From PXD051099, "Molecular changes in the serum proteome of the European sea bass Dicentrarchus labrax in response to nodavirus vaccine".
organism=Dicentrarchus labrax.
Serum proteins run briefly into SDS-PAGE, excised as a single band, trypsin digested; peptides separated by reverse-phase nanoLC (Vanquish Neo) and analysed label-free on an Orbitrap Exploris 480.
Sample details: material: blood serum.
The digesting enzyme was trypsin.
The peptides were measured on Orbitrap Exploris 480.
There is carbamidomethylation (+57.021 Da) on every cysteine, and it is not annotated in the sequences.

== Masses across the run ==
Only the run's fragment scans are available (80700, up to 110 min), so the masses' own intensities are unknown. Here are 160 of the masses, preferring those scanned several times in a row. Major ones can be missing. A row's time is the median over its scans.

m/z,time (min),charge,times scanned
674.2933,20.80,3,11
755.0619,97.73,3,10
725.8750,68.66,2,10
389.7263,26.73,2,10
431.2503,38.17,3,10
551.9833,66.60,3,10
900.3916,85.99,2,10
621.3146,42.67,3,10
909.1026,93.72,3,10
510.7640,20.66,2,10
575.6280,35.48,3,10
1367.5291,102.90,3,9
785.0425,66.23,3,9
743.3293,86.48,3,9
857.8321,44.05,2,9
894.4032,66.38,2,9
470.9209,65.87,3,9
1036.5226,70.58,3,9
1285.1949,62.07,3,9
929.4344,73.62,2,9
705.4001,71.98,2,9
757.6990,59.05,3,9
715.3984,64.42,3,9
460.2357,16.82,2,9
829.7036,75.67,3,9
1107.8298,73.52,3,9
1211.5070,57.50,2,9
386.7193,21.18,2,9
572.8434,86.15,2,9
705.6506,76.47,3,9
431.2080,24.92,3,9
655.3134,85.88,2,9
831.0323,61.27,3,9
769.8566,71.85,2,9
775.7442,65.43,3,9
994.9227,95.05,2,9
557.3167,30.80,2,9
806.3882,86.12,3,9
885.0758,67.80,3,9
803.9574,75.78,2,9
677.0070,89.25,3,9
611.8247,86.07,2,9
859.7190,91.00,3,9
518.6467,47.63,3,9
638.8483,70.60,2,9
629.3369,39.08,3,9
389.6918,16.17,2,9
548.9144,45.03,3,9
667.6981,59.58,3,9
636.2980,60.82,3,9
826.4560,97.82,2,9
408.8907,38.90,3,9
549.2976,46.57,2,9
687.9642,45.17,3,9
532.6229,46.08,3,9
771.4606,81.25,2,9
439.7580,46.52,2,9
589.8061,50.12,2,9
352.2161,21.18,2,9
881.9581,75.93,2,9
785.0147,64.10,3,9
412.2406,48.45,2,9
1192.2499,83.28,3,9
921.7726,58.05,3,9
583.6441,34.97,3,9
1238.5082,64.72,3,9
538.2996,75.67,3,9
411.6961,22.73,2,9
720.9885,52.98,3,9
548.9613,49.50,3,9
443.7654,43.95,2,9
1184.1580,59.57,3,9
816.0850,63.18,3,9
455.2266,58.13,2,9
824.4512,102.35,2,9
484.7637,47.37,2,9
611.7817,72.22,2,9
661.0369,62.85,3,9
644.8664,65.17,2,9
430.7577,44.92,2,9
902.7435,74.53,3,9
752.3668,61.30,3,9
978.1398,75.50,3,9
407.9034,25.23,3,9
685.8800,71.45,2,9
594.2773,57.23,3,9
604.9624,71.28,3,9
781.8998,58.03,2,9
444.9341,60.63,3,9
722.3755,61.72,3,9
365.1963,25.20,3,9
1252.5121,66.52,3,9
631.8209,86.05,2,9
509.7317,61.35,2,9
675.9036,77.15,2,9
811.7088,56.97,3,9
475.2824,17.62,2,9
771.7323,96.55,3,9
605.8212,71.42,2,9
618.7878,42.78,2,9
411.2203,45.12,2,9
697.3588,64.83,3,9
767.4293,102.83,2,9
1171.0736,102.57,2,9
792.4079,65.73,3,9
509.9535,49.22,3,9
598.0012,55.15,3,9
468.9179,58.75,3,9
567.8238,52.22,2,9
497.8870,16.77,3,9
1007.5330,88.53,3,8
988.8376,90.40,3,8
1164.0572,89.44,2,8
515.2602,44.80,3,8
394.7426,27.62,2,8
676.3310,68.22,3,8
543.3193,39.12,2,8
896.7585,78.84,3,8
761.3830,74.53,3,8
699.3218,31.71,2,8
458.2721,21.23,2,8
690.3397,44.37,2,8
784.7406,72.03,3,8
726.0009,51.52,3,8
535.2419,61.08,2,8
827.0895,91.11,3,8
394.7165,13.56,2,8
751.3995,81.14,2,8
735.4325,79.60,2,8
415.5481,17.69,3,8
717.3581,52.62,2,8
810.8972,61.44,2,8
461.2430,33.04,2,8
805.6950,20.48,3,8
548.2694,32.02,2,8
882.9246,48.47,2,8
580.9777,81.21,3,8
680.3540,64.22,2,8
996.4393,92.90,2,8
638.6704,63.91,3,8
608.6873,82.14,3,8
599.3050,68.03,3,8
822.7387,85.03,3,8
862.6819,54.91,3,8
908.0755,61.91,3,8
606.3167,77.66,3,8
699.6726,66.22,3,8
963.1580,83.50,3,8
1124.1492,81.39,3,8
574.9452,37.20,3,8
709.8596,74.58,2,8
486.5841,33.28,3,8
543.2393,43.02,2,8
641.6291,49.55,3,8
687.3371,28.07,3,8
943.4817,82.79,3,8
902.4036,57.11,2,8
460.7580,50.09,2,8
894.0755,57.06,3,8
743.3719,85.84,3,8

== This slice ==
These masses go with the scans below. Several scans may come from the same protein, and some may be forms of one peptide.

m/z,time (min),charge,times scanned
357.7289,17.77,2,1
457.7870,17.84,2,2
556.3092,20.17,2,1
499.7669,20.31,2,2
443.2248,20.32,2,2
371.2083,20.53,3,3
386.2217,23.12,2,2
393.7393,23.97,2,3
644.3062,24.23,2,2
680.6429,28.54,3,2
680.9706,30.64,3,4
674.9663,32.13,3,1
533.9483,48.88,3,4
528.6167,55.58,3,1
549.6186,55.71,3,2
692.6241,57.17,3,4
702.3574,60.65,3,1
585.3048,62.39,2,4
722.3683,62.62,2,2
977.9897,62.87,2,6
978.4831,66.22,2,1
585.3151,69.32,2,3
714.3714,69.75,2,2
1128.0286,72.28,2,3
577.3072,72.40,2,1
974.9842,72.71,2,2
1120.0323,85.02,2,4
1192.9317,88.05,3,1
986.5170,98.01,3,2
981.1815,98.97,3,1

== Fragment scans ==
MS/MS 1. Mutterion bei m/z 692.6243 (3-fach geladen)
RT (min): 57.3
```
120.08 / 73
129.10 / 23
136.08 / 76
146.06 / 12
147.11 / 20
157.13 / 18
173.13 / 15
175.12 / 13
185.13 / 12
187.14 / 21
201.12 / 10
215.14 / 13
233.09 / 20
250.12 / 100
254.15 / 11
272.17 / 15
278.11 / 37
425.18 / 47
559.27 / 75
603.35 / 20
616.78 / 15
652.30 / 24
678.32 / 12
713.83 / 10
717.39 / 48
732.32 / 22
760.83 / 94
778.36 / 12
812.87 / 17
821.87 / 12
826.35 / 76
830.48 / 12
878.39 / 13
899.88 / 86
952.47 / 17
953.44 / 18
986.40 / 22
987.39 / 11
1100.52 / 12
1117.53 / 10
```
Explained peaks: no assignments
Sequence: none found

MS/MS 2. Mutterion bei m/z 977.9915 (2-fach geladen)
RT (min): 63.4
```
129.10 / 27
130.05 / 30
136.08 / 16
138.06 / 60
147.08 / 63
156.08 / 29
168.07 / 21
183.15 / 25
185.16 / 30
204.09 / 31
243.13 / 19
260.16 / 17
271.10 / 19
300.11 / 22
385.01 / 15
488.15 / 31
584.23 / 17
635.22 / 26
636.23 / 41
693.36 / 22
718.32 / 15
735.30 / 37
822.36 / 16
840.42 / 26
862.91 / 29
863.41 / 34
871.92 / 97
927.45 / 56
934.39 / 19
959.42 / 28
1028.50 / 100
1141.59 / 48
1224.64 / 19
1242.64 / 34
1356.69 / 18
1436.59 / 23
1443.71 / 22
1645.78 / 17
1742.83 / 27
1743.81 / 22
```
Explained peaks: y7 (693.36), y8 (840.42), y9 (927.45), y10 (1028.50), y11 (1141.59), y12 (1242.64), y13 (1356.69), y14 (1443.71), y16 (1645.78), y17 (1742.83), y17(2+) (871.92), y12-18 (1224.64), y17-18(2+) (862.91), y17-17(2+) (863.41), a2 (185.16)
Sequence: VLPSDSNTLTSFTTASASR
Assignment confidence: secure, 99%
Source protein: Inter-alpha-trypsin inhibitor heavy chain 2 (itih2, A0A8C4NZU9)

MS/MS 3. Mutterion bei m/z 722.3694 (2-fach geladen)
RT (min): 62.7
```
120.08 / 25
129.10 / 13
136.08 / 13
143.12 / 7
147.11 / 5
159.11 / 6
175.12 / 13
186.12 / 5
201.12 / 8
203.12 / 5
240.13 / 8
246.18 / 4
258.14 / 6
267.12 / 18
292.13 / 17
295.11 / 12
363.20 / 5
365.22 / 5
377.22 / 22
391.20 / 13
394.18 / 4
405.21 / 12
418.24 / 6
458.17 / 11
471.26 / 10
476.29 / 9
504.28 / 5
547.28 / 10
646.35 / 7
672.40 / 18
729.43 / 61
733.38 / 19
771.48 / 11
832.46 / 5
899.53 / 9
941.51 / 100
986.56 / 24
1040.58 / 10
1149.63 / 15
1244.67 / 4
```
Explained peaks: y1 (175.12), y6 (672.40), y7 (771.48), y8 (899.53), y9 (986.56), y10 (1149.63), b2 (295.11), b3 (458.17), b3-64 (394.18), a2 (267.12), immonium F (120.08), immonium Y (136.08)
Sequence: M(+15.99)FYSQVSSPLLR
Assignment confidence: secure, 99%
Source protein: Inter-alpha-trypsin inhibitor heavy chain 2 (itih2, A0A8C4NZU9)

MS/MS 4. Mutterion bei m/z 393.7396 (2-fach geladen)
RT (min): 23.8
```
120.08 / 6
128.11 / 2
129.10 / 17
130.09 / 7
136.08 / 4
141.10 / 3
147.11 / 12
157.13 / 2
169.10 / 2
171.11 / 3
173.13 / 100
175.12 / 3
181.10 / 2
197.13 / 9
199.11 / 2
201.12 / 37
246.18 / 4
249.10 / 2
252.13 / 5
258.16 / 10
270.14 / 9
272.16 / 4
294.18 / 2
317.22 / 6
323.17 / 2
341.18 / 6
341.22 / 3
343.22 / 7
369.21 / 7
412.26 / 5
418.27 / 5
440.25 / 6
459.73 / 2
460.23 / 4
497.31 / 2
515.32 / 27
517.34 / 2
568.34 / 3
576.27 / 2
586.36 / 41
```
Explained peaks: y1 (147.11), y2 (246.18), y3 (317.22), y4 (418.27), y5 (515.32), y5(2+) (258.16), y6 (586.36), b2 (201.12), b3 (272.16), b4 (369.21), y1-18 (129.10), y1-17 (130.09), y5-18 (497.31), y6-18 (568.34), y7-18(2+) (341.22), a2 (173.13), AP-28 internal (141.10), AP internal (169.10), AV internal (171.11), PT-18 internal (181.10), PT internal (199.11), APT-18 internal (252.13), APT internal (270.14)
Sequence: SLAPTAVK
Assignment confidence: secure, 99%
Source protein: Inter-alpha-trypsin inhibitor heavy chain 2 (itih2, A0A8C4NZU9)

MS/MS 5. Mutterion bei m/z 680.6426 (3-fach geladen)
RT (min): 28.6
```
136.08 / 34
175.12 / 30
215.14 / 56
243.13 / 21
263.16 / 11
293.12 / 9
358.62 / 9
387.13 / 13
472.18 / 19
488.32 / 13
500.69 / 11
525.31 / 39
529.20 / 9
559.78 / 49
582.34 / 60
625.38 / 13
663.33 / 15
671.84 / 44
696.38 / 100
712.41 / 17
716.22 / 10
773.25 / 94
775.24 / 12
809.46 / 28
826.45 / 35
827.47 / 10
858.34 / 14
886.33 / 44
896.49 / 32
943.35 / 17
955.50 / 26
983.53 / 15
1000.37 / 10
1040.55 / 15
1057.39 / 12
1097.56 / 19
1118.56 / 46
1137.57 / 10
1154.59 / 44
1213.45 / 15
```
Explained peaks: y1 (175.12), y5 (525.31), y5(2+) (263.16), y6 (582.34), y7 (696.38), y8 (809.46), y9 (896.49), y10 (983.53), y11 (1040.55), y12 (1097.56), y13 (1154.59), b7 (716.22), b7(2+) (358.62), b8 (773.25), b8(2+) (387.13), b9 (886.33), b10 (943.35), b10(2+) (472.18), b11 (1000.37), b11(2+) (500.69), b12 (1057.39), b12(2+) (529.20), y13-17 (1137.57), b14-18 (1213.45), a9 (858.34)
Sequence: HGCCSGGGLGGGSSINGPGPVR
Assignment confidence: secure, 99%
Source protein: Inter-alpha-trypsin inhibitor heavy chain 2 (itih2, A0A8C4NZU9)
Likely co-fragmented peptide: EIYENSHTLVR (2+), giving b2 (243.13), y4 (488.32), y5 (625.38), y6 (712.41), y7 (826.45), y8 (955.50), y9 (1118.56)

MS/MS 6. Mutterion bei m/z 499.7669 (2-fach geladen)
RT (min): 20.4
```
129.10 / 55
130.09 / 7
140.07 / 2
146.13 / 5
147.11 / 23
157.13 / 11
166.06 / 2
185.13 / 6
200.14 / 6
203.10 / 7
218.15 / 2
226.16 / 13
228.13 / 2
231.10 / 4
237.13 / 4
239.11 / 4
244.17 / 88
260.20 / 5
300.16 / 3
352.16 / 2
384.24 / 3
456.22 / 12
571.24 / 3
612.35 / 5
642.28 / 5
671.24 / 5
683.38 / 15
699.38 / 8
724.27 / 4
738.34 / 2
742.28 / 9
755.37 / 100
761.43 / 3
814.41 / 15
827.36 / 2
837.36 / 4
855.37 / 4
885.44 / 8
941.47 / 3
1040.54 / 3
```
Explained peaks: y1 (147.11), y2 (244.17), y5 (612.35), y6 (699.38), y7 (814.41), y8 (885.44), b2 (185.13), b3 (300.16), b7 (755.37), y1-18 (129.10), y1-17 (130.09), y2-18 (226.16), b7-17 (738.34), a2 (157.13), DSPR internal (456.22)
Sequence: LADSPRDPK
Assignment confidence: secure, 99%
Source protein: Inter-alpha-trypsin inhibitor heavy chain 2 (itih2, A0A8C4NZU9)

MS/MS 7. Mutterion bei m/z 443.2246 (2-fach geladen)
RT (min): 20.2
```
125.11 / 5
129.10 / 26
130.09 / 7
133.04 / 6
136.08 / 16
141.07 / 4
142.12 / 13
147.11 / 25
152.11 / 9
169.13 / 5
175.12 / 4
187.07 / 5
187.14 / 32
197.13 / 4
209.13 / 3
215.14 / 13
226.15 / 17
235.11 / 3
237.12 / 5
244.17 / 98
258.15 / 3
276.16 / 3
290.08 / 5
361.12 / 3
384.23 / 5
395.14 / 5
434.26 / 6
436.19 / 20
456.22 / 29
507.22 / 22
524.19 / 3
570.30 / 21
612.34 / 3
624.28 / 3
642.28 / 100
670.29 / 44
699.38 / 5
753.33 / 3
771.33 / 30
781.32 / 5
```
Against scan 6, the neutral mass is about 113.08 Da lighter. Recurring here: scan 6's y1, y2, y5 and y6. Moved by the same mass: that scan's b3 to 187.07 (b2 here), b7 to 642.28 (b6 here).
Explained peaks: y1 (147.11), y2 (244.17), y5 (612.34), y6 (699.38), b2 (187.07), b6 (642.28), y1-18 (129.10), y1-17 (130.09), y2-18 (226.15), b6-18 (624.28), DSPR internal (456.22)
Sequence: ADSPRDPK
Assignment confidence: probable, 95%
Source protein: Inter-alpha-trypsin inhibitor heavy chain 2 (itih2, A0A8C4NZU9)

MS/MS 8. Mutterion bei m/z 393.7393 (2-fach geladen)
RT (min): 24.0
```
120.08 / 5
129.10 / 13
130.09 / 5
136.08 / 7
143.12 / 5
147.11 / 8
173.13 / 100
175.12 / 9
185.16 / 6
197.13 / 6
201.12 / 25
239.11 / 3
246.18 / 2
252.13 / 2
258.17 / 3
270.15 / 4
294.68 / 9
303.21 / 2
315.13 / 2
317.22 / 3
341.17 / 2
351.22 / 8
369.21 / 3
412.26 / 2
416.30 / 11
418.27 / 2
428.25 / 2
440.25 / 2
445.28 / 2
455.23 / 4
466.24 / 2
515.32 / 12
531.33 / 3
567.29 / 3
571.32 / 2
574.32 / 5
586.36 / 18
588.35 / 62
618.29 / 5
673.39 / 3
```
The same precursor as scan 4 and at about the same time. The peaks in common include scan 4's b4, y1, y2, y3, y4, y5, y5(2+) and y6.
Explained peaks: y1 (147.11), y2 (246.18), y3 (317.22), y4 (418.27), y5 (515.32), y5(2+) (258.17), y6 (586.36), b2 (201.12), b4 (369.21), y1-18 (129.10), y1-17 (130.09), a2 (173.13), APT-18 internal (252.13), APT internal (270.15)
Sequence: SLAPTAVK
Assignment confidence: secure, 99%
Source protein: Inter-alpha-trypsin inhibitor heavy chain 2 (itih2, A0A8C4NZU9)

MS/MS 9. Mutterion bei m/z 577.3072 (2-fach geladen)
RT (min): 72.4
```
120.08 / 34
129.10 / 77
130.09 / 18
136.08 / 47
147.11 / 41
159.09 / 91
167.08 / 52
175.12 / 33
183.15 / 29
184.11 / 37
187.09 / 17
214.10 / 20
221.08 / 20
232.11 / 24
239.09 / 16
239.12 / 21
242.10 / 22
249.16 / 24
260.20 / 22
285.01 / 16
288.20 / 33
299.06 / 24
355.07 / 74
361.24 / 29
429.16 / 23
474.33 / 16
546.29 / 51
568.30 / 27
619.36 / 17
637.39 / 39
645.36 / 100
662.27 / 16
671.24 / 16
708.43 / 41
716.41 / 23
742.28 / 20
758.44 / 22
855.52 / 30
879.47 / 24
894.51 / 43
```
Explained peaks: y1 (147.11), y2 (260.20), y3 (361.24), y4 (474.33), y5 (637.39), y6 (708.43), y7 (894.51), y1-18 (129.10), y1-17 (130.09), b2-18 (242.10), b3-17 (429.16), b5-18 (662.27), a2 (232.11), p-18(2+) (568.30), immonium Y (136.08), immonium W (159.09)
Sequence: QMWAYITIK
Assignment confidence: secure, 99%
Source protein: Inter-alpha-trypsin inhibitor heavy chain 2 (itih2, A0A8C4NZU9)

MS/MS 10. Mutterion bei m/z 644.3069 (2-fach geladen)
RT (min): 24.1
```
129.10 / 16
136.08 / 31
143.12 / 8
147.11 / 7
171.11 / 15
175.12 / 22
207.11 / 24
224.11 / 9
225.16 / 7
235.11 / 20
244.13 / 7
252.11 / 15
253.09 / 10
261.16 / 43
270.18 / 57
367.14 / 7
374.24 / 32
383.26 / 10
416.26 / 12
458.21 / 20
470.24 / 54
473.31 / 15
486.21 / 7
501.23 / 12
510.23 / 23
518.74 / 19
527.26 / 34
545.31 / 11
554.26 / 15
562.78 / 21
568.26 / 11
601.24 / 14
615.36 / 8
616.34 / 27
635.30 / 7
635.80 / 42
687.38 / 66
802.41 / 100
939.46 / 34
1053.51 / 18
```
Explained peaks: y1 (175.12), y3 (416.26), y5 (616.34), y6 (687.38), y7 (802.41), y8 (939.46), y8(2+) (470.24), y9 (1053.51), y9(2+) (527.26), y10(2+) (562.78), b2 (235.11), b4 (486.21), b5 (601.24), y9-17(2+) (518.74), y10-17(2+) (554.26), a2 (207.11), a4 (458.21), p-18(2+) (635.30), p-17(2+) (635.80), NH-28 internal (224.11), NH internal (252.11), HD internal (253.09), NHD internal (367.14), immonium Y (136.08)
Sequence: YANHDAAEQLR
Assignment confidence: secure, 99%
Source protein: Inter-alpha-trypsin inhibitor heavy chain 2 (itih2, A0A8C4NZU9)

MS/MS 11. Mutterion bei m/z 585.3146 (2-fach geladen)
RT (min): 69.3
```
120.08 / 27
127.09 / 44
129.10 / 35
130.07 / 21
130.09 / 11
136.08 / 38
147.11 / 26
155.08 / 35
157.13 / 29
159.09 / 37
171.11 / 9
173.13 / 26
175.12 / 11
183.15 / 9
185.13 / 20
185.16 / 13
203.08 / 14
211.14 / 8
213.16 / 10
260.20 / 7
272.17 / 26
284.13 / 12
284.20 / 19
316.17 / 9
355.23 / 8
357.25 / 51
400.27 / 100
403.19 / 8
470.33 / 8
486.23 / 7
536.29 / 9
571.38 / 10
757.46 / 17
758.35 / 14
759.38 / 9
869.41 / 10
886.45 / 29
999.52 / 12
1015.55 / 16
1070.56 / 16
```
Explained peaks: y1 (147.11), y2 (260.20), y3 (357.25), y4 (470.33), y5 (571.38), y6 (757.46), y8 (1015.55), b2 (155.08), b3 (284.13), y1-18 (129.10), y1-17 (130.09), a2 (127.09), immonium W (159.09)
Sequence: GPEEWTLPLK
Assignment confidence: secure, 99%
Source protein: Inter-alpha-trypsin inhibitor heavy chain 2 (itih2, A0A8C4NZU9)

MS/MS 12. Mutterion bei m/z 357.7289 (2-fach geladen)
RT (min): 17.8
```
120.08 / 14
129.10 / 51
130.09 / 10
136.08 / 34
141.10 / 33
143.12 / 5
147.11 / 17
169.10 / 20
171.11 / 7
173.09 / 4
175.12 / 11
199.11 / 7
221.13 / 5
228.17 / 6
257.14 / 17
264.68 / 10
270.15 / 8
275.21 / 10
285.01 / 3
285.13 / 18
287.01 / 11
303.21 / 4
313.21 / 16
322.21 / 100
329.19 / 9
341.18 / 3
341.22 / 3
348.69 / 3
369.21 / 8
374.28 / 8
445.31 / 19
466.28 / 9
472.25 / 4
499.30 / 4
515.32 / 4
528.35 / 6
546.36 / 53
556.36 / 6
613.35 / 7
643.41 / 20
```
Explained peaks: y1 (147.11), y2 (275.21), y3 (374.28), y4 (445.31), y5 (546.36), y6 (643.41), y6(2+) (322.21), b2 (169.10), b3 (270.15), y1-18 (129.10), y1-17 (130.09), y5-18 (528.35), y5-18(2+) (264.68), y6-18(2+) (313.21), a2 (141.10), AV-28 internal (143.12), AV internal (171.11), TA internal (173.09), PT internal (199.11), VK internal (228.17), PTAV internal (369.21)
Sequence: APTAVKK
Assignment confidence: secure, 99%
Source protein: Inter-alpha-trypsin inhibitor heavy chain 2 (itih2, A0A8C4NZU9)

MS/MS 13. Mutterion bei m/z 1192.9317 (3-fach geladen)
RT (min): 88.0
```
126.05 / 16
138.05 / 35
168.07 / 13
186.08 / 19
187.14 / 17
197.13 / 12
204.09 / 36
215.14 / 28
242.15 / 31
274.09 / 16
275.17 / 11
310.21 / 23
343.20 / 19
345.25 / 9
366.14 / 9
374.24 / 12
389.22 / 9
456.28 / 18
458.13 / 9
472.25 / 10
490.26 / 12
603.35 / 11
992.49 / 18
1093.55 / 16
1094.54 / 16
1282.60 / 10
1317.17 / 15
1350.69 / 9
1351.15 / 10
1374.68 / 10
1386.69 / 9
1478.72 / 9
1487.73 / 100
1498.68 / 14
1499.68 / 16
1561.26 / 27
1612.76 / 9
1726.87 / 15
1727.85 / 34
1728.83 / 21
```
Explained peaks: y3 (275.17), y4 (374.24), y24(2+) (1317.17), y25(2+) (1374.68), y27(2+) (1487.73), y28(2+) (1561.26), b2 (215.14), b4 (456.28), b5 (603.35), y27-18(2+) (1478.72), b2-18 (197.13), b3-18 (310.21), b23-17(2+) (1351.15), a2 (187.14), IQ internal (242.15), TIQ internal (343.20), IQF internal (389.22)
Sequence: ITIQFPEDSVSDVTQNRFDKYFSGSELVVAGK
Assignment confidence: uncertain, 60%
Also possible: none of these - uncertain, 40%
Source protein: Inter-alpha-trypsin inhibitor heavy chain 2 (itih2, A0A8C4NZU9), if the peptide is right

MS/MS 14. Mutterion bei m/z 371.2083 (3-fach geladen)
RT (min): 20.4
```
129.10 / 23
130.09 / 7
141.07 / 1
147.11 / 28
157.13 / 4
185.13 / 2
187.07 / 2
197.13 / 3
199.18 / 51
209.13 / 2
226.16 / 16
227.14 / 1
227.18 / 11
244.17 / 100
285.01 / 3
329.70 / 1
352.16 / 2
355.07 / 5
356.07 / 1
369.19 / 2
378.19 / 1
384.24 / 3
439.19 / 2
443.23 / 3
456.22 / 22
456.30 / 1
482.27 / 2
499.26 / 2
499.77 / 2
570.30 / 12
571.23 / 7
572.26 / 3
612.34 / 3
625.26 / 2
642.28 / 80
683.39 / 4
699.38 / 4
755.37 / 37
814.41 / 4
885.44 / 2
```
Relative to scan 6, this peptide measures about 113.08 Da heavier. The peaks in common include that scan's y1, y2, y5, y6, y7 and y8.
Explained peaks: y1 (147.11), y2 (244.17), y5 (612.34), y6 (699.38), y7 (814.41), y8 (885.44), y8(2+) (443.23), y9(2+) (499.77), b2 (227.18), y1-18 (129.10), y1-17 (130.09), y2-18 (226.16), y2-17 (227.14), a2 (199.18), LA-28 internal (157.13), LA internal (185.13), AD internal (187.07), PRD internal (369.19), DSPR internal (456.22)
Sequence: LLADSPRDPK
Assignment confidence: secure, 99%
Source protein: Inter-alpha-trypsin inhibitor heavy chain 2 (itih2, A0A8C4NZU9)

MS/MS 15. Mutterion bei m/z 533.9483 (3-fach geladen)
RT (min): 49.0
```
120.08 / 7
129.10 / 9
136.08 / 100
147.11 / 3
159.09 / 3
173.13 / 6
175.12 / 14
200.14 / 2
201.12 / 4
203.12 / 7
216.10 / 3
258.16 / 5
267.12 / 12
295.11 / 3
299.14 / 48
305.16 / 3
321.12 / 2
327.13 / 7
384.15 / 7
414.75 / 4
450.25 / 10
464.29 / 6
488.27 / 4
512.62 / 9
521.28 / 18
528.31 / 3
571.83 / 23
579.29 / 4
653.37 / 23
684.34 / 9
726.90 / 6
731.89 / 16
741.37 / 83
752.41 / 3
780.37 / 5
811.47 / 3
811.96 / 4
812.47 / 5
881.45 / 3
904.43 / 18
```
Explained peaks: y1 (175.12), y7(2+) (414.75), y8(2+) (464.29), y9(2+) (528.31), y10(2+) (571.83), y11(2+) (653.37), y12(2+) (726.90), b2 (295.11), y7-17 (811.47), a2 (267.12), p-64(3+) (512.62), SQ internal (216.10), immonium F (120.08), immonium Y (136.08)
Sequence: M(+15.99)FYSQVSSPLLRR
Assignment confidence: secure, 99%
Source protein: Inter-alpha-trypsin inhibitor heavy chain 2 (itih2, A0A8C4NZU9)
Likely co-fragmented peptide: YYGYAGAFR (2+), giving b2 (327.13), b3 (384.15), y4 (450.25), y5 (521.28), y6 (684.34), y7 (741.37), y8 (904.43)

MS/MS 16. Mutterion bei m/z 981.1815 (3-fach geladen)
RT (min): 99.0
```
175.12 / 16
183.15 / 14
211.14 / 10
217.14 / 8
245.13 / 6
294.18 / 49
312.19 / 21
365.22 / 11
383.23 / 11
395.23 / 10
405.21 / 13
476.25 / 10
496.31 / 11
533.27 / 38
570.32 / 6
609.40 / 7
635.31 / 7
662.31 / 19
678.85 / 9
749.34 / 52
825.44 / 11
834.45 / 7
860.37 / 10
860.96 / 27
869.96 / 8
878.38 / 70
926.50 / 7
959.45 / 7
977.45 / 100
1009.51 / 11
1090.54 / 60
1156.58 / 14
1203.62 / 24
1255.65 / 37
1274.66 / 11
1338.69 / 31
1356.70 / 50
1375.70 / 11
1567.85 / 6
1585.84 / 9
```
Explained peaks: y1 (175.12), y3 (405.21), y4 (476.25), y5 (533.27), y6 (662.31), y7 (749.34), y8 (878.38), y9 (977.45), y10 (1090.54), y11 (1203.62), y12 (1274.66), y13 (1375.70), y15 (1585.84), b2 (245.13), b9 (1009.51), b10 (1156.58), b11 (1255.65), b12 (1356.70), b12(2+) (678.85), b15(2+) (834.45), b16(2+) (869.96), b17(2+) (926.50), y8-18 (860.37), y9-18 (959.45), b12-18 (1338.69), b15-18(2+) (825.44), b16-18(2+) (860.96), a2 (217.14), PL-28 internal (183.15), PL internal (211.14), TPL-18 internal (294.18), TPL internal (312.19), PLTA internal (383.23), PLTAL internal (496.31), PLTALL internal (609.40)
Sequence: IMSLAVEHQFVTPLTALLVESEGATER
Assignment confidence: secure, 99%
Source protein: Inter-alpha-trypsin inhibitor heavy chain 2 (itih2, A0A8C4NZU9)

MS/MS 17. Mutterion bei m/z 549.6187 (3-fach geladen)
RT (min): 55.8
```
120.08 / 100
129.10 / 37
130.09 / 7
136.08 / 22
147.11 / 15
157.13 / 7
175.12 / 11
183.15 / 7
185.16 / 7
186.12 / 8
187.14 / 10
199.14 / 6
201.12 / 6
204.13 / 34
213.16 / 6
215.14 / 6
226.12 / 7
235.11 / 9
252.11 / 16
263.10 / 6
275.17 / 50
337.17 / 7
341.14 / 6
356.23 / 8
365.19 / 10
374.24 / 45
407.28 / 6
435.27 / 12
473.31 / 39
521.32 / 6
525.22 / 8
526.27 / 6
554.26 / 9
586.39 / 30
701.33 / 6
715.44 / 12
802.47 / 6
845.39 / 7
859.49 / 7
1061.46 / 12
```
Explained peaks: y1 (147.11), y2 (204.13), y3 (275.17), y4 (374.24), y5 (473.31), y6 (586.39), y7 (715.44), y8 (802.47), y9 (859.49), b2 (263.10), b4 (554.26), b5 (701.33), b7 (845.39), b9 (1061.46), y1-18 (129.10), y1-17 (130.09), y2-18 (186.12), a2 (235.11), a4 (526.27), LV-28 internal (185.16), VV internal (199.14), LV internal (213.16), immonium F (120.08), immonium Y (136.08)
Sequence: FDKYFSGSELVVAGK
Assignment confidence: secure, 99%
Source protein: Inter-alpha-trypsin inhibitor heavy chain 2 (itih2, A0A8C4NZU9)

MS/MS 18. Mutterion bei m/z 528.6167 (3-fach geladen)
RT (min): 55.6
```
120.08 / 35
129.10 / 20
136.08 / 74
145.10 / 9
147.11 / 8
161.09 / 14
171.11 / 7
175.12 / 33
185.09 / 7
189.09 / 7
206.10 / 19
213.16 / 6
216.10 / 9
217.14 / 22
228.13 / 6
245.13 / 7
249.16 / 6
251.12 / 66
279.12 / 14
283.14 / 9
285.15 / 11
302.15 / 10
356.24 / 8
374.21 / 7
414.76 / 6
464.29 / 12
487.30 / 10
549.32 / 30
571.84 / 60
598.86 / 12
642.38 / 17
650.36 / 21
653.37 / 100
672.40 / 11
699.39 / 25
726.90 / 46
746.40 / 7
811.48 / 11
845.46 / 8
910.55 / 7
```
Against scan 15, the neutral mass is about 15.99 Da lighter. Shared peaks include scan 15's y1, y7(2+), y8(2+), y10(2+), y11(2+) and y12(2+). Moved by the same mass: that scan's b2 to 279.12.
Explained peaks: y1 (175.12), y7(2+) (414.76), y8(2+) (464.29), y10(2+) (571.84), y11(2+) (653.37), y12(2+) (726.90), b2 (279.12), y7-17 (811.48), y8-17 (910.55), a2 (251.12), SP internal (185.09), SQ internal (216.10), QV internal (228.13), immonium F (120.08), immonium Y (136.08)
Sequence: MFYSQVSSPLLRR
Assignment confidence: secure, 99%
Source protein: Inter-alpha-trypsin inhibitor heavy chain 2 (itih2, A0A8C4NZU9)

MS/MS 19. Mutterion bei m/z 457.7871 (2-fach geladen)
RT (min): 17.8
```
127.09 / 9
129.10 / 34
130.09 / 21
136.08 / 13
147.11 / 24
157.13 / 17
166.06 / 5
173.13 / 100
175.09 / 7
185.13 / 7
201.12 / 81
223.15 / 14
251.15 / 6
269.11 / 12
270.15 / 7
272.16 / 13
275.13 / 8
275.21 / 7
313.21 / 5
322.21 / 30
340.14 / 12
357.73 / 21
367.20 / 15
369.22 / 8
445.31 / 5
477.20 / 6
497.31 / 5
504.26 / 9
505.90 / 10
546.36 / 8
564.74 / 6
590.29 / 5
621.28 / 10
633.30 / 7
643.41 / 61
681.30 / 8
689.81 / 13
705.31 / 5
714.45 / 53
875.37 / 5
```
Compared with scan 4, the neutral mass is about 128.10 Da heavier. Shared peaks include scan 4's b2, b3, b4 and y1. Shifted by that mass, divided by the ion's charge: scan 4's y3 to 445.31 (y4 here), y4 to 546.36 (y5 here), y5 to 643.41 (y6 here), y5(2+) to 322.21 (y6(2+) here), y6 to 714.45 (y7 here).
Explained peaks: y1 (147.11), y2 (275.21), y4 (445.31), y5 (546.36), y6 (643.41), y6(2+) (322.21), y7 (714.45), y7(2+) (357.73), b2 (201.12), b3 (272.16), b4 (369.22), y1-18 (129.10), y1-17 (130.09), y6-18(2+) (313.21), a2 (173.13), LA-28 internal (157.13), LA internal (185.13), APT internal (270.15), PTAVK internal (497.31)
Sequence: SLAPTAVKK
Assignment confidence: secure, 99%
Source protein: Inter-alpha-trypsin inhibitor heavy chain 2 (itih2, A0A8C4NZU9)

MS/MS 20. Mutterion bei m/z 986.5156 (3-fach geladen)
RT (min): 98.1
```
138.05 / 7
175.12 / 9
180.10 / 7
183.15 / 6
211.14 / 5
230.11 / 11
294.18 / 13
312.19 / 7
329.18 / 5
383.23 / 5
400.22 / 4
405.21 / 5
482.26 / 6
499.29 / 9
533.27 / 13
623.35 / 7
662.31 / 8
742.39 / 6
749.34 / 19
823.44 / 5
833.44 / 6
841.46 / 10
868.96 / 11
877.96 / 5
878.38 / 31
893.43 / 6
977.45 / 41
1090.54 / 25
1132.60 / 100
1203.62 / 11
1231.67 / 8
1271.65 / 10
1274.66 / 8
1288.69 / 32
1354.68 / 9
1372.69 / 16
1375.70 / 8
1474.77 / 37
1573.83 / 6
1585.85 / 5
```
Against scan 16, the neutral mass is about 16.00 Da heavier. Recurring here: scan 16's y7, y8, y9, y10, y11, y12, y13 and y15. Shifted by that mass, divided by the ion's charge: scan 16's b11 to 1271.65, b12 to 1372.69, b16(2+) to 877.96.
Explained peaks: y1 (175.12), y3 (405.21), y5 (533.27), y6 (662.31), y7 (749.34), y8 (878.38), y9 (977.45), y10 (1090.54), y11 (1203.62), y12 (1274.66), y13 (1375.70), y15 (1585.85), b11 (1271.65), b12 (1372.69), b16(2+) (877.96), y4-17(2+) (230.11), b7-18 (742.39), b12-18 (1354.68), b15-18(2+) (833.44), b16-18(2+) (868.96), PL-28 internal (183.15), PL internal (211.14), TPL-18 internal (294.18), TPL internal (312.19), PLTA internal (383.23)
Sequence: IM(+15.99)SLAVEHQFVTPLTALLVESEGATER
Assignment confidence: secure, 99%
Source protein: Inter-alpha-trypsin inhibitor heavy chain 2 (itih2, A0A8C4NZU9)
Likely co-fragmented peptide: GITQVWGVPSPIDTVFTR (2+), giving b4 (400.22), b5 (499.29), y5 (623.35), b8 (841.46), y10 (1132.60), y11 (1231.67), y12 (1288.69), y13 (1474.77), y14 (1573.83)

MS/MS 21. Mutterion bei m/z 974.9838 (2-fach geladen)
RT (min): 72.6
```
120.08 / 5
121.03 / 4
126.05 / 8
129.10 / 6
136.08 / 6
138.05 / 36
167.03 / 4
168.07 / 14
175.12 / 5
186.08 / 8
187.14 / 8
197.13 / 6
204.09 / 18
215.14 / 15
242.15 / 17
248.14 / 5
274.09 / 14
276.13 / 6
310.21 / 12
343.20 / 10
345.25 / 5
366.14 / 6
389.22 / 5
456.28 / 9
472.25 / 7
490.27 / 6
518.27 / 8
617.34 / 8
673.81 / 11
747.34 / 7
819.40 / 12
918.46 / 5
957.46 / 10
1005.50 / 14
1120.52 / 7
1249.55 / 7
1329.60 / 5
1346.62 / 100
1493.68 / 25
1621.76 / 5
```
Explained peaks: y1 (175.12), y4 (518.27), y5 (617.34), y7 (819.40), y8 (918.46), y9 (1005.50), y10 (1120.52), y11 (1249.55), y12 (1346.62), y12(2+) (673.81), y13 (1493.68), y13(2+) (747.34), y14 (1621.76), b2 (215.14), b4 (456.28), y12-17 (1329.60), b2-18 (197.13), b3-18 (310.21), a2 (187.14), IQ internal (242.15), QF-28 internal (248.14), QF internal (276.13), TIQ internal (343.20), IQF internal (389.22), TIQF internal (490.27), immonium F (120.08)
Sequence: ITIQFPEDSVSDVTQNR
Assignment confidence: secure, 99%
Source protein: Inter-alpha-trypsin inhibitor heavy chain 2 (itih2, A0A8C4NZU9)

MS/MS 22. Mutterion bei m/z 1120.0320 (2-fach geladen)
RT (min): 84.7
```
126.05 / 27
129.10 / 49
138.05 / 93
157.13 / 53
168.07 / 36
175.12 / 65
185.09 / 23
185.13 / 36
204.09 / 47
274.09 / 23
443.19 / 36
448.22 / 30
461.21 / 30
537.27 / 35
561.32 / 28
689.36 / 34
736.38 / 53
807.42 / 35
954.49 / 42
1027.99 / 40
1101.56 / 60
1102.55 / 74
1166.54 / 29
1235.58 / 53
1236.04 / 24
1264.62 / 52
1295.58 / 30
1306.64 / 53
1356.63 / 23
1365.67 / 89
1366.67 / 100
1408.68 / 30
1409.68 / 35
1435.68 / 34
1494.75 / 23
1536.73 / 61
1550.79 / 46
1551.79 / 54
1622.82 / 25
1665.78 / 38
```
Explained peaks: y5 (561.32), y11 (1235.58), y12 (1306.64), y13 (1435.68), y14 (1536.73), y15 (1665.78), b4 (461.21), y1-18 (129.10), y10-18 (1102.55), b4-18 (443.19)
Sequence: LDMTLETEADTTELDTELAK
Assignment confidence: probable, 90%
Source protein: Inter-alpha-trypsin inhibitor heavy chain 2 (itih2, A0A8C4NZU9)

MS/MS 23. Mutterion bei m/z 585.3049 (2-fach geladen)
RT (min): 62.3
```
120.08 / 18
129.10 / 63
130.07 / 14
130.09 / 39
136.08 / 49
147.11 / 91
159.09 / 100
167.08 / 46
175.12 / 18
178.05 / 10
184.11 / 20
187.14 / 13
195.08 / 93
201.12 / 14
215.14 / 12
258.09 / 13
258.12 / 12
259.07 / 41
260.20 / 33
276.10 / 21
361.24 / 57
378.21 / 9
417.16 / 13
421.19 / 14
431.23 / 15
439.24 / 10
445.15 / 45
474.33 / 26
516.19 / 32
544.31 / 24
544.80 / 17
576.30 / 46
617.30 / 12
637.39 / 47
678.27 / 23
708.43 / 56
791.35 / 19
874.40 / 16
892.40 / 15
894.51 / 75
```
Relative to scan 9, the neutral mass is about 16.00 Da heavier. Recurring here: that scan's y1, y2, y3, y4, y5, y6 and y7.
Explained peaks: y1 (147.11), y2 (260.20), y3 (361.24), y4 (474.33), y5 (637.39), y6 (708.43), y7 (894.51), b2 (276.10), y1-18 (129.10), y1-17 (130.09), y7-17(2+) (439.24), b2-18 (258.09), b2-17 (259.07), b3-17 (445.15), b4-17 (516.19), b5-18 (678.27), b6-18 (791.35), b7-18 (892.40), p-18(2+) (576.30), IT-28 internal (187.14), IT internal (215.14), WA internal (258.12), YIT internal (378.21), WAY internal (421.19), immonium Y (136.08), immonium W (159.09)
Sequence: QM(+15.99)WAYITIK
Assignment confidence: secure, 99%
Source protein: Inter-alpha-trypsin inhibitor heavy chain 2 (itih2, A0A8C4NZU9)

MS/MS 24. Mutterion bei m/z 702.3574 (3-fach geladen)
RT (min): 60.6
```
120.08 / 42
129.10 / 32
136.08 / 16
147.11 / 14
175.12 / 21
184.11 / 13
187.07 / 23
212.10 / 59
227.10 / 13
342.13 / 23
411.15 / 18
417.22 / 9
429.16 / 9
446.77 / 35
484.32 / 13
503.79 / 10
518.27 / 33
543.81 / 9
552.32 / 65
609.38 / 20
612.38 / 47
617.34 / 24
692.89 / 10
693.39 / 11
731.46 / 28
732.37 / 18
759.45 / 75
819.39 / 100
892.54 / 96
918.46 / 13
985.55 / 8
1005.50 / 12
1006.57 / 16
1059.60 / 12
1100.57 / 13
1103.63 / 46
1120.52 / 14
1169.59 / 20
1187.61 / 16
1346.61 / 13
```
Relative to scan 21, the neutral mass is about 156.10 Da heavier. Shared peaks include scan 21's y1, y4, y5, y7, y8, y9, y10 and y12. Shifted by that mass: that scan's b4 to 612.38 (b5 here).
Explained peaks: y1 (175.12), y3 (417.22), y4 (518.27), y5 (617.34), y7 (819.39), y8 (918.46), y9 (1005.50), y10 (1120.52), y12 (1346.61), b4 (484.32), b5 (612.38), b6 (759.45), b8 (985.55), b9 (1100.57), b10 (1187.61), b10-18 (1169.59), a6 (731.46), PE internal (227.10), PED internal (342.13), PEDS internal (429.16), immonium F (120.08)
Sequence: RITIQFPEDSVSDVTQNR
Assignment confidence: secure, 99%
Source protein: Inter-alpha-trypsin inhibitor heavy chain 2 (itih2, A0A8C4NZU9)

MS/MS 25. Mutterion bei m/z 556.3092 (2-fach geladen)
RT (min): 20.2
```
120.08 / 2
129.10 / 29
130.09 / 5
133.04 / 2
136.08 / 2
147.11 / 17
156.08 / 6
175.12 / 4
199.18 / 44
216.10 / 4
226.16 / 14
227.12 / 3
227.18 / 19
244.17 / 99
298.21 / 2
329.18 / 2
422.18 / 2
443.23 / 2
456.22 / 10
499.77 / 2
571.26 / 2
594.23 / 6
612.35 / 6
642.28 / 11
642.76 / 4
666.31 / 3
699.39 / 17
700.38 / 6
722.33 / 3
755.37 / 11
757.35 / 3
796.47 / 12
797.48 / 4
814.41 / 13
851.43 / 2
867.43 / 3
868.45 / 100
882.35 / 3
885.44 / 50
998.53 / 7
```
Same neutral mass as scan 14, in a different charge state and at about the same time. The peaks in common include that scan's b2, y1, y2, y5, y7, y8, y8(2+) and y9(2+).
Explained peaks: y1 (147.11), y2 (244.17), y5 (612.35), y7 (814.41), y8 (885.44), y8(2+) (443.23), y9 (998.53), y9(2+) (499.77), b2 (227.18), b3 (298.21), b8 (868.45), y1-18 (129.10), y1-17 (130.09), y2-18 (226.16), y8-18 (867.43), b8-17 (851.43), a2 (199.18), DSPR internal (456.22)
Sequence: LLADSPRDPK
Assignment confidence: secure, 99%
Source protein: Inter-alpha-trypsin inhibitor heavy chain 2 (itih2, A0A8C4NZU9)
Likely co-fragmented peptide: GSKLCELCKGDCSR (3+), giving y1 (175.12), y3 (422.18), y5 (594.23), y6 (722.33), y7 (882.35)

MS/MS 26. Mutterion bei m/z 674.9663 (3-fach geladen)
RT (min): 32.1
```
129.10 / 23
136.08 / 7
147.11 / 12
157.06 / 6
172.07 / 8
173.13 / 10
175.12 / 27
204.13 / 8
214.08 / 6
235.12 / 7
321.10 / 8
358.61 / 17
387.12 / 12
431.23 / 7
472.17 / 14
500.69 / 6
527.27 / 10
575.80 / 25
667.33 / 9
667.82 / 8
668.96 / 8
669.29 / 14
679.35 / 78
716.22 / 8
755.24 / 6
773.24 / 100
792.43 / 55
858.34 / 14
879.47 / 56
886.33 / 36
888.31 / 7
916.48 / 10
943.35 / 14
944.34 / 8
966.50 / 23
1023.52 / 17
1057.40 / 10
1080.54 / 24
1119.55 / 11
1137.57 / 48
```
Explained peaks: y1 (175.12), y7 (679.35), y8 (792.43), y9 (879.47), y10 (966.50), y11 (1023.52), y12 (1080.54), y13 (1137.57), b7 (716.22), b7(2+) (358.61), b8 (773.24), b8(2+) (387.12), b9 (886.33), b10 (943.35), b10(2+) (472.17), b11(2+) (500.69), b12 (1057.40), y9-18(2+) (431.23), y13-18 (1119.55), b6-18(2+) (321.10), b8-18 (755.24), a9 (858.34), p-18(3+) (668.96), p-17(3+) (669.29), GGG internal (172.07)
Sequence: HGCCSGGGLGGGSSIN(-17.03)GPGPVR
Assignment confidence: outside chance, 35%
Also possible: none of these - favoured, 65%
Source protein: Inter-alpha-trypsin inhibitor heavy chain 2 (itih2, A0A8C4NZU9), if the peptide is right

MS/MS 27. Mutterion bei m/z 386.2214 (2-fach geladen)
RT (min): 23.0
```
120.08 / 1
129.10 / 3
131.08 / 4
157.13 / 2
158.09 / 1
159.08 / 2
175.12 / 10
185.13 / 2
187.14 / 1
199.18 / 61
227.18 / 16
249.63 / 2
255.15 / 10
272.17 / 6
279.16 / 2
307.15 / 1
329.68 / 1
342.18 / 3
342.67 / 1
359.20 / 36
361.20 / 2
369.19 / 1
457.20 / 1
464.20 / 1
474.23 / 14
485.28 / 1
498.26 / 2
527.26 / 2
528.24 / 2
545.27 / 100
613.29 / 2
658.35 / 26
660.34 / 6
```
Relative to scan 14, this peptide measures about 340.17 Da lighter. Recurring here: that scan's b2. Shifted by that mass, divided by the ion's charge: that scan's y5 to 272.17 (y2 here), y6 to 359.20 (y3 here), y7 to 474.23 (y4 here), y8 to 545.27 (y5 here), y9(2+) to 329.68 (y6(2+) here).
Explained peaks: y1 (175.12), y2 (272.17), y3 (359.20), y4 (474.23), y5 (545.27), y6 (658.35), y6(2+) (329.68), b2 (227.18), y1-17 (158.09), y2-17 (255.15), y3-17 (342.18), y4-17 (457.20), y5-18 (527.26), y5-17 (528.24), a2 (199.18), LA-28 internal (157.13), LA internal (185.13)
Sequence: LLADSPR
Assignment confidence: secure, 99%
Source protein: Inter-alpha-trypsin inhibitor heavy chain 2 (itih2, A0A8C4NZU9)

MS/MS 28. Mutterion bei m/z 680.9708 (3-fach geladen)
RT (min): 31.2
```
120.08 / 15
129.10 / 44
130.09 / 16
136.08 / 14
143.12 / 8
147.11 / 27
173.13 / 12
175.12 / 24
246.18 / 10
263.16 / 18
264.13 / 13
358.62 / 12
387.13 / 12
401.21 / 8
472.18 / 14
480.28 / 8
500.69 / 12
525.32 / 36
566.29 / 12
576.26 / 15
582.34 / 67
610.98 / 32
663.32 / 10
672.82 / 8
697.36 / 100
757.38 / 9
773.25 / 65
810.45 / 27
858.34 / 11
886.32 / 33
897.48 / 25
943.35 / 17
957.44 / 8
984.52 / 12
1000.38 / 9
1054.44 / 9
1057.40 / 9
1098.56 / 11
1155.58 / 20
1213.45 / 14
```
Against scan 5, this peptide measures about 0.98 Da heavier. The peaks in common include that scan's b10(2+), b11, b11(2+), b12, y1, y5, y5(2+) and y6. Shifted by that mass: that scan's y7 to 697.36, y8 to 810.45, y9 to 897.48, y10 to 984.52, y12 to 1098.56.
Explained peaks: y1 (175.12), y5 (525.32), y5(2+) (263.16), y6 (582.34), y7 (697.36), y8 (810.45), y9 (897.48), y10 (984.52), y12 (1098.56), y13 (1155.58), b7(2+) (358.62), b8 (773.25), b8(2+) (387.13), b9 (886.32), b10 (943.35), b10(2+) (472.18), b11 (1000.38), b11(2+) (500.69), b12 (1057.40), b14-18 (1213.45), a9 (858.34)
Sequence: HGCCSGGGLGGGSSIN(+0.98)GPGPVR
Assignment confidence: secure, 99%
Source protein: Inter-alpha-trypsin inhibitor heavy chain 2 (itih2, A0A8C4NZU9)

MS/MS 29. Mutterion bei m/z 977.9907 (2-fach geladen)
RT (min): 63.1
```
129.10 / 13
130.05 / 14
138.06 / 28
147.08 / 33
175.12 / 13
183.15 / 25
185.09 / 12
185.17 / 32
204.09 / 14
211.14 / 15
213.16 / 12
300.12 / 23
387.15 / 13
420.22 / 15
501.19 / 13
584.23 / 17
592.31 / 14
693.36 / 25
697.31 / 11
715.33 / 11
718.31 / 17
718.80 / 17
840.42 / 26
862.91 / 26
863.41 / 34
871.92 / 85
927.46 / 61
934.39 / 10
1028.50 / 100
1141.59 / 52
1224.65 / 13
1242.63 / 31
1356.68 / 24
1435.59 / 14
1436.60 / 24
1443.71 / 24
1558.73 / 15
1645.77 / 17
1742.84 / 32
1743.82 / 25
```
Same precursor as scan 2 and at about the same time. Recurring here: scan 2's y10, y11, y12, y13, y14, y16, y17 and y17(2+).
Explained peaks: y1 (175.12), y4 (420.22), y6 (592.31), y7 (693.36), y8 (840.42), y9 (927.46), y10 (1028.50), y11 (1141.59), y12 (1242.63), y13 (1356.68), y14 (1443.71), y15 (1558.73), y16 (1645.77), y17 (1742.84), y17(2+) (871.92), b2 (213.16), y17-18(2+) (862.91), y17-17(2+) (863.41), a2 (185.17), LP-28 internal (183.15), PS internal (185.09), LP internal (211.14), PSDS internal (387.15), PSDSN internal (501.19)
Sequence: VLPSDSNTLTSFTTASASR
Assignment confidence: secure, 99%
Source protein: Inter-alpha-trypsin inhibitor heavy chain 2 (itih2, A0A8C4NZU9)

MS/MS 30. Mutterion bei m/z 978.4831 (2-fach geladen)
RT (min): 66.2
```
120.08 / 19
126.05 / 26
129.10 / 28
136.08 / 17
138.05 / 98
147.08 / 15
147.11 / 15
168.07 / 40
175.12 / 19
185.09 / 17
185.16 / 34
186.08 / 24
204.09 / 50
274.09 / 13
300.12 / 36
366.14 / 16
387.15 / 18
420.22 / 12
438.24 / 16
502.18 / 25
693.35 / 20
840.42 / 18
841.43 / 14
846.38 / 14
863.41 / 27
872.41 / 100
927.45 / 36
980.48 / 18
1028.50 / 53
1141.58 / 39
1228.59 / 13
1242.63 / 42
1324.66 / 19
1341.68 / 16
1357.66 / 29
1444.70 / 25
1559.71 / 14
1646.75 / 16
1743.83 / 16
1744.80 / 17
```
Against scan 2, the neutral mass is about 0.98 Da heavier. Shared peaks include that scan's y7, y8, y9, y10, y11 and y12. Moved by the same mass, divided by the ion's charge: scan 2's y13 to 1357.66, y14 to 1444.70, y16 to 1646.75, y17(2+) to 872.41.
Explained peaks: y1 (175.12), y4 (420.22), y7 (693.35), y8 (840.42), y9 (927.45), y10 (1028.50), y11 (1141.58), y12 (1242.63), y13 (1357.66), y14 (1444.70), y15 (1559.71), y16 (1646.75), y17(2+) (872.41), y17-18(2+) (863.41), a2 (185.16), PS internal (185.09), PSD internal (300.12), PSDS internal (387.15), PSDSN(+0.98) internal (502.18), immonium F (120.08)
Sequence: VLPSDSN(+0.98)TLTSFTTASASR
Assignment confidence: secure, 99%
Source protein: Inter-alpha-trypsin inhibitor heavy chain 2 (itih2, A0A8C4NZU9)

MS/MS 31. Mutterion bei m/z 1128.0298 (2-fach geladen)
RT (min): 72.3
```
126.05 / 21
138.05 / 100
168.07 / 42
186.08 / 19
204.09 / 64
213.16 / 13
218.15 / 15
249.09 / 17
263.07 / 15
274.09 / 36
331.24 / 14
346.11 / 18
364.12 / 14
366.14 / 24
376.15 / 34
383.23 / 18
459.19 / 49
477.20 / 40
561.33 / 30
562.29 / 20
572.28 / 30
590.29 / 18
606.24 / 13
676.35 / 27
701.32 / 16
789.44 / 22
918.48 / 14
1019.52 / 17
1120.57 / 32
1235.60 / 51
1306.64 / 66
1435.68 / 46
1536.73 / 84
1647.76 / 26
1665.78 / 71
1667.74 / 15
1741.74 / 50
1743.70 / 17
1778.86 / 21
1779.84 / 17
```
Compared with scan 22, the neutral mass is about 16.00 Da heavier. The peaks in common include scan 22's y5, y11, y12, y13, y14 and y15. Moved by the same mass: that scan's b4 to 477.20.
Explained peaks: y2 (218.15), y3 (331.24), y5 (561.33), y6 (676.35), y7 (789.44), y8 (918.48), y9 (1019.52), y10 (1120.57), y11 (1235.60), y12 (1306.64), y13 (1435.68), y14 (1536.73), y15 (1665.78), y16 (1778.86), b3 (376.15), b4 (477.20), b5 (590.29), y15-18 (1647.76), b4-18 (459.19), b5-18 (572.28), b6-18 (701.32), a5 (562.29), M(+15.99)T internal (249.09), DM(+15.99) internal (263.07), DM(+15.99)T-18 internal (346.11), DM(+15.99)T internal (364.12)
Sequence: LDM(+15.99)TLETEADTTELDTELAK
Assignment confidence: secure, 99%
Source protein: Inter-alpha-trypsin inhibitor heavy chain 2 (itih2, A0A8C4NZU9)

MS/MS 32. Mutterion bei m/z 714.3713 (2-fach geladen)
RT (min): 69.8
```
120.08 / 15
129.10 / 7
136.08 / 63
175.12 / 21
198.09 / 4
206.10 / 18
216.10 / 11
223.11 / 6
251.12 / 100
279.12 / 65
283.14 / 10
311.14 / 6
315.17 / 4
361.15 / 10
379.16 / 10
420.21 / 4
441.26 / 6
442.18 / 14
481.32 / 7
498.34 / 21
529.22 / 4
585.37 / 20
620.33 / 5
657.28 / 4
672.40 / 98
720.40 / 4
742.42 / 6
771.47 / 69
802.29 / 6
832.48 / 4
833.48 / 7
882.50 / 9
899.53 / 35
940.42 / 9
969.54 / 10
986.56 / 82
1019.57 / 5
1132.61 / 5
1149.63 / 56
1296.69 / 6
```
Relative to scan 3, the neutral mass is about 16.00 Da lighter. Shared peaks include that scan's y1, y6, y7, y8, y9 and y10. Shifted by that mass: that scan's b2 to 279.12, b3 to 442.18.
Explained peaks: y1 (175.12), y4 (498.34), y5 (585.37), y6 (672.40), y7 (771.47), y8 (899.53), y9 (986.56), y10 (1149.63), y11 (1296.69), b2 (279.12), b3 (442.18), b5 (657.28), y4-17 (481.32), y8-17 (882.50), y8-18(2+) (441.26), y9-17 (969.54), y10-17 (1132.61), a2 (251.12), SQ-18 internal (198.09), SQ internal (216.10), FY-28 internal (283.14), FY internal (311.14), SQV internal (315.17), YSQ-18 internal (361.15), YSQ internal (379.16), immonium F (120.08), immonium Y (136.08)
Sequence: MFYSQVSSPLLR
Assignment confidence: secure, 99%
Source protein: Inter-alpha-trypsin inhibitor heavy chain 2 (itih2, A0A8C4NZU9)

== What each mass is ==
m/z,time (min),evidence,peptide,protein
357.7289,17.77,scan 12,APTAVKK,itih2
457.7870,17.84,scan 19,SLAPTAVKK,itih2
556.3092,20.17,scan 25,LLADSPRDPK,itih2
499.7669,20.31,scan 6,LADSPRDPK,itih2
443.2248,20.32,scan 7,ADSPRDPK,itih2
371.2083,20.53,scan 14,LLADSPRDPK,itih2
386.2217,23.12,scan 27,LLADSPR,itih2
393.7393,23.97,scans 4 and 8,SLAPTAVK,itih2
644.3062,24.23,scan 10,YANHDAAEQLR,itih2
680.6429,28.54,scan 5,HGCCSGGGLGGGSSINGPGPVR,itih2
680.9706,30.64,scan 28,HGCCSGGGLGGGSSIN(+0.98)GPGPVR,itih2
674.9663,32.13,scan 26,HGCCSGGGLGGGSSIN(-17.03)GPGPVR (only a guess),"itih2, if the peptide is right"
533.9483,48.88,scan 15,M(+15.99)FYSQVSSPLLRR,itih2
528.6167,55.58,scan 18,MFYSQVSSPLLRR,itih2
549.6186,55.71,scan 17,FDKYFSGSELVVAGK,itih2
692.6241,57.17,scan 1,unknown,-
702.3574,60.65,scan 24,RITIQFPEDSVSDVTQNR,itih2
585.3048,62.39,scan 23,QM(+15.99)WAYITIK,itih2
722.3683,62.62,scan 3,M(+15.99)FYSQVSSPLLR,itih2
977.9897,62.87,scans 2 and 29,VLPSDSNTLTSFTTASASR,itih2
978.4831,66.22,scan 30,VLPSDSN(+0.98)TLTSFTTASASR,itih2
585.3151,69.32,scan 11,GPEEWTLPLK,itih2
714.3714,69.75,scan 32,MFYSQVSSPLLR,itih2
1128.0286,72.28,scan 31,LDM(+15.99)TLETEADTTELDTELAK,itih2
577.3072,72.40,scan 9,QMWAYITIK,itih2
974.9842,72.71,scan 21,ITIQFPEDSVSDVTQNR,itih2
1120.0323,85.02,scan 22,LDMTLETEADTTELDTELAK,itih2
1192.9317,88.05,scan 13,ITIQFPEDSVSDVTQNRFDKYFSGSELVVAGK (uncertain),"itih2, if the peptide is right"
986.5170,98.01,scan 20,IM(+15.99)SLAVEHQFVTPLTALLVESEGATER,itih2
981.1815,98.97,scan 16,IMSLAVEHQFVTPLTALLVESEGATER,itih2

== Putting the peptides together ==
- Scans 2, 3, 4, 5, 6, 7, 8, 9, 10, 11, 12, 14, 15, 16, 17, 18, 19, 20, 21, 22, 23, 24, 25, 27, 28, 29, 30, 31 and 32: 19 peptides of Inter-alpha-trypsin inhibitor heavy chain 2 (itih2, A0A8C4NZU9). These scans cover residues 484-578, 589-597, 604-612, 619-677 and 700-709 of its 960 residues. Scans 13 and 26 may belong here too.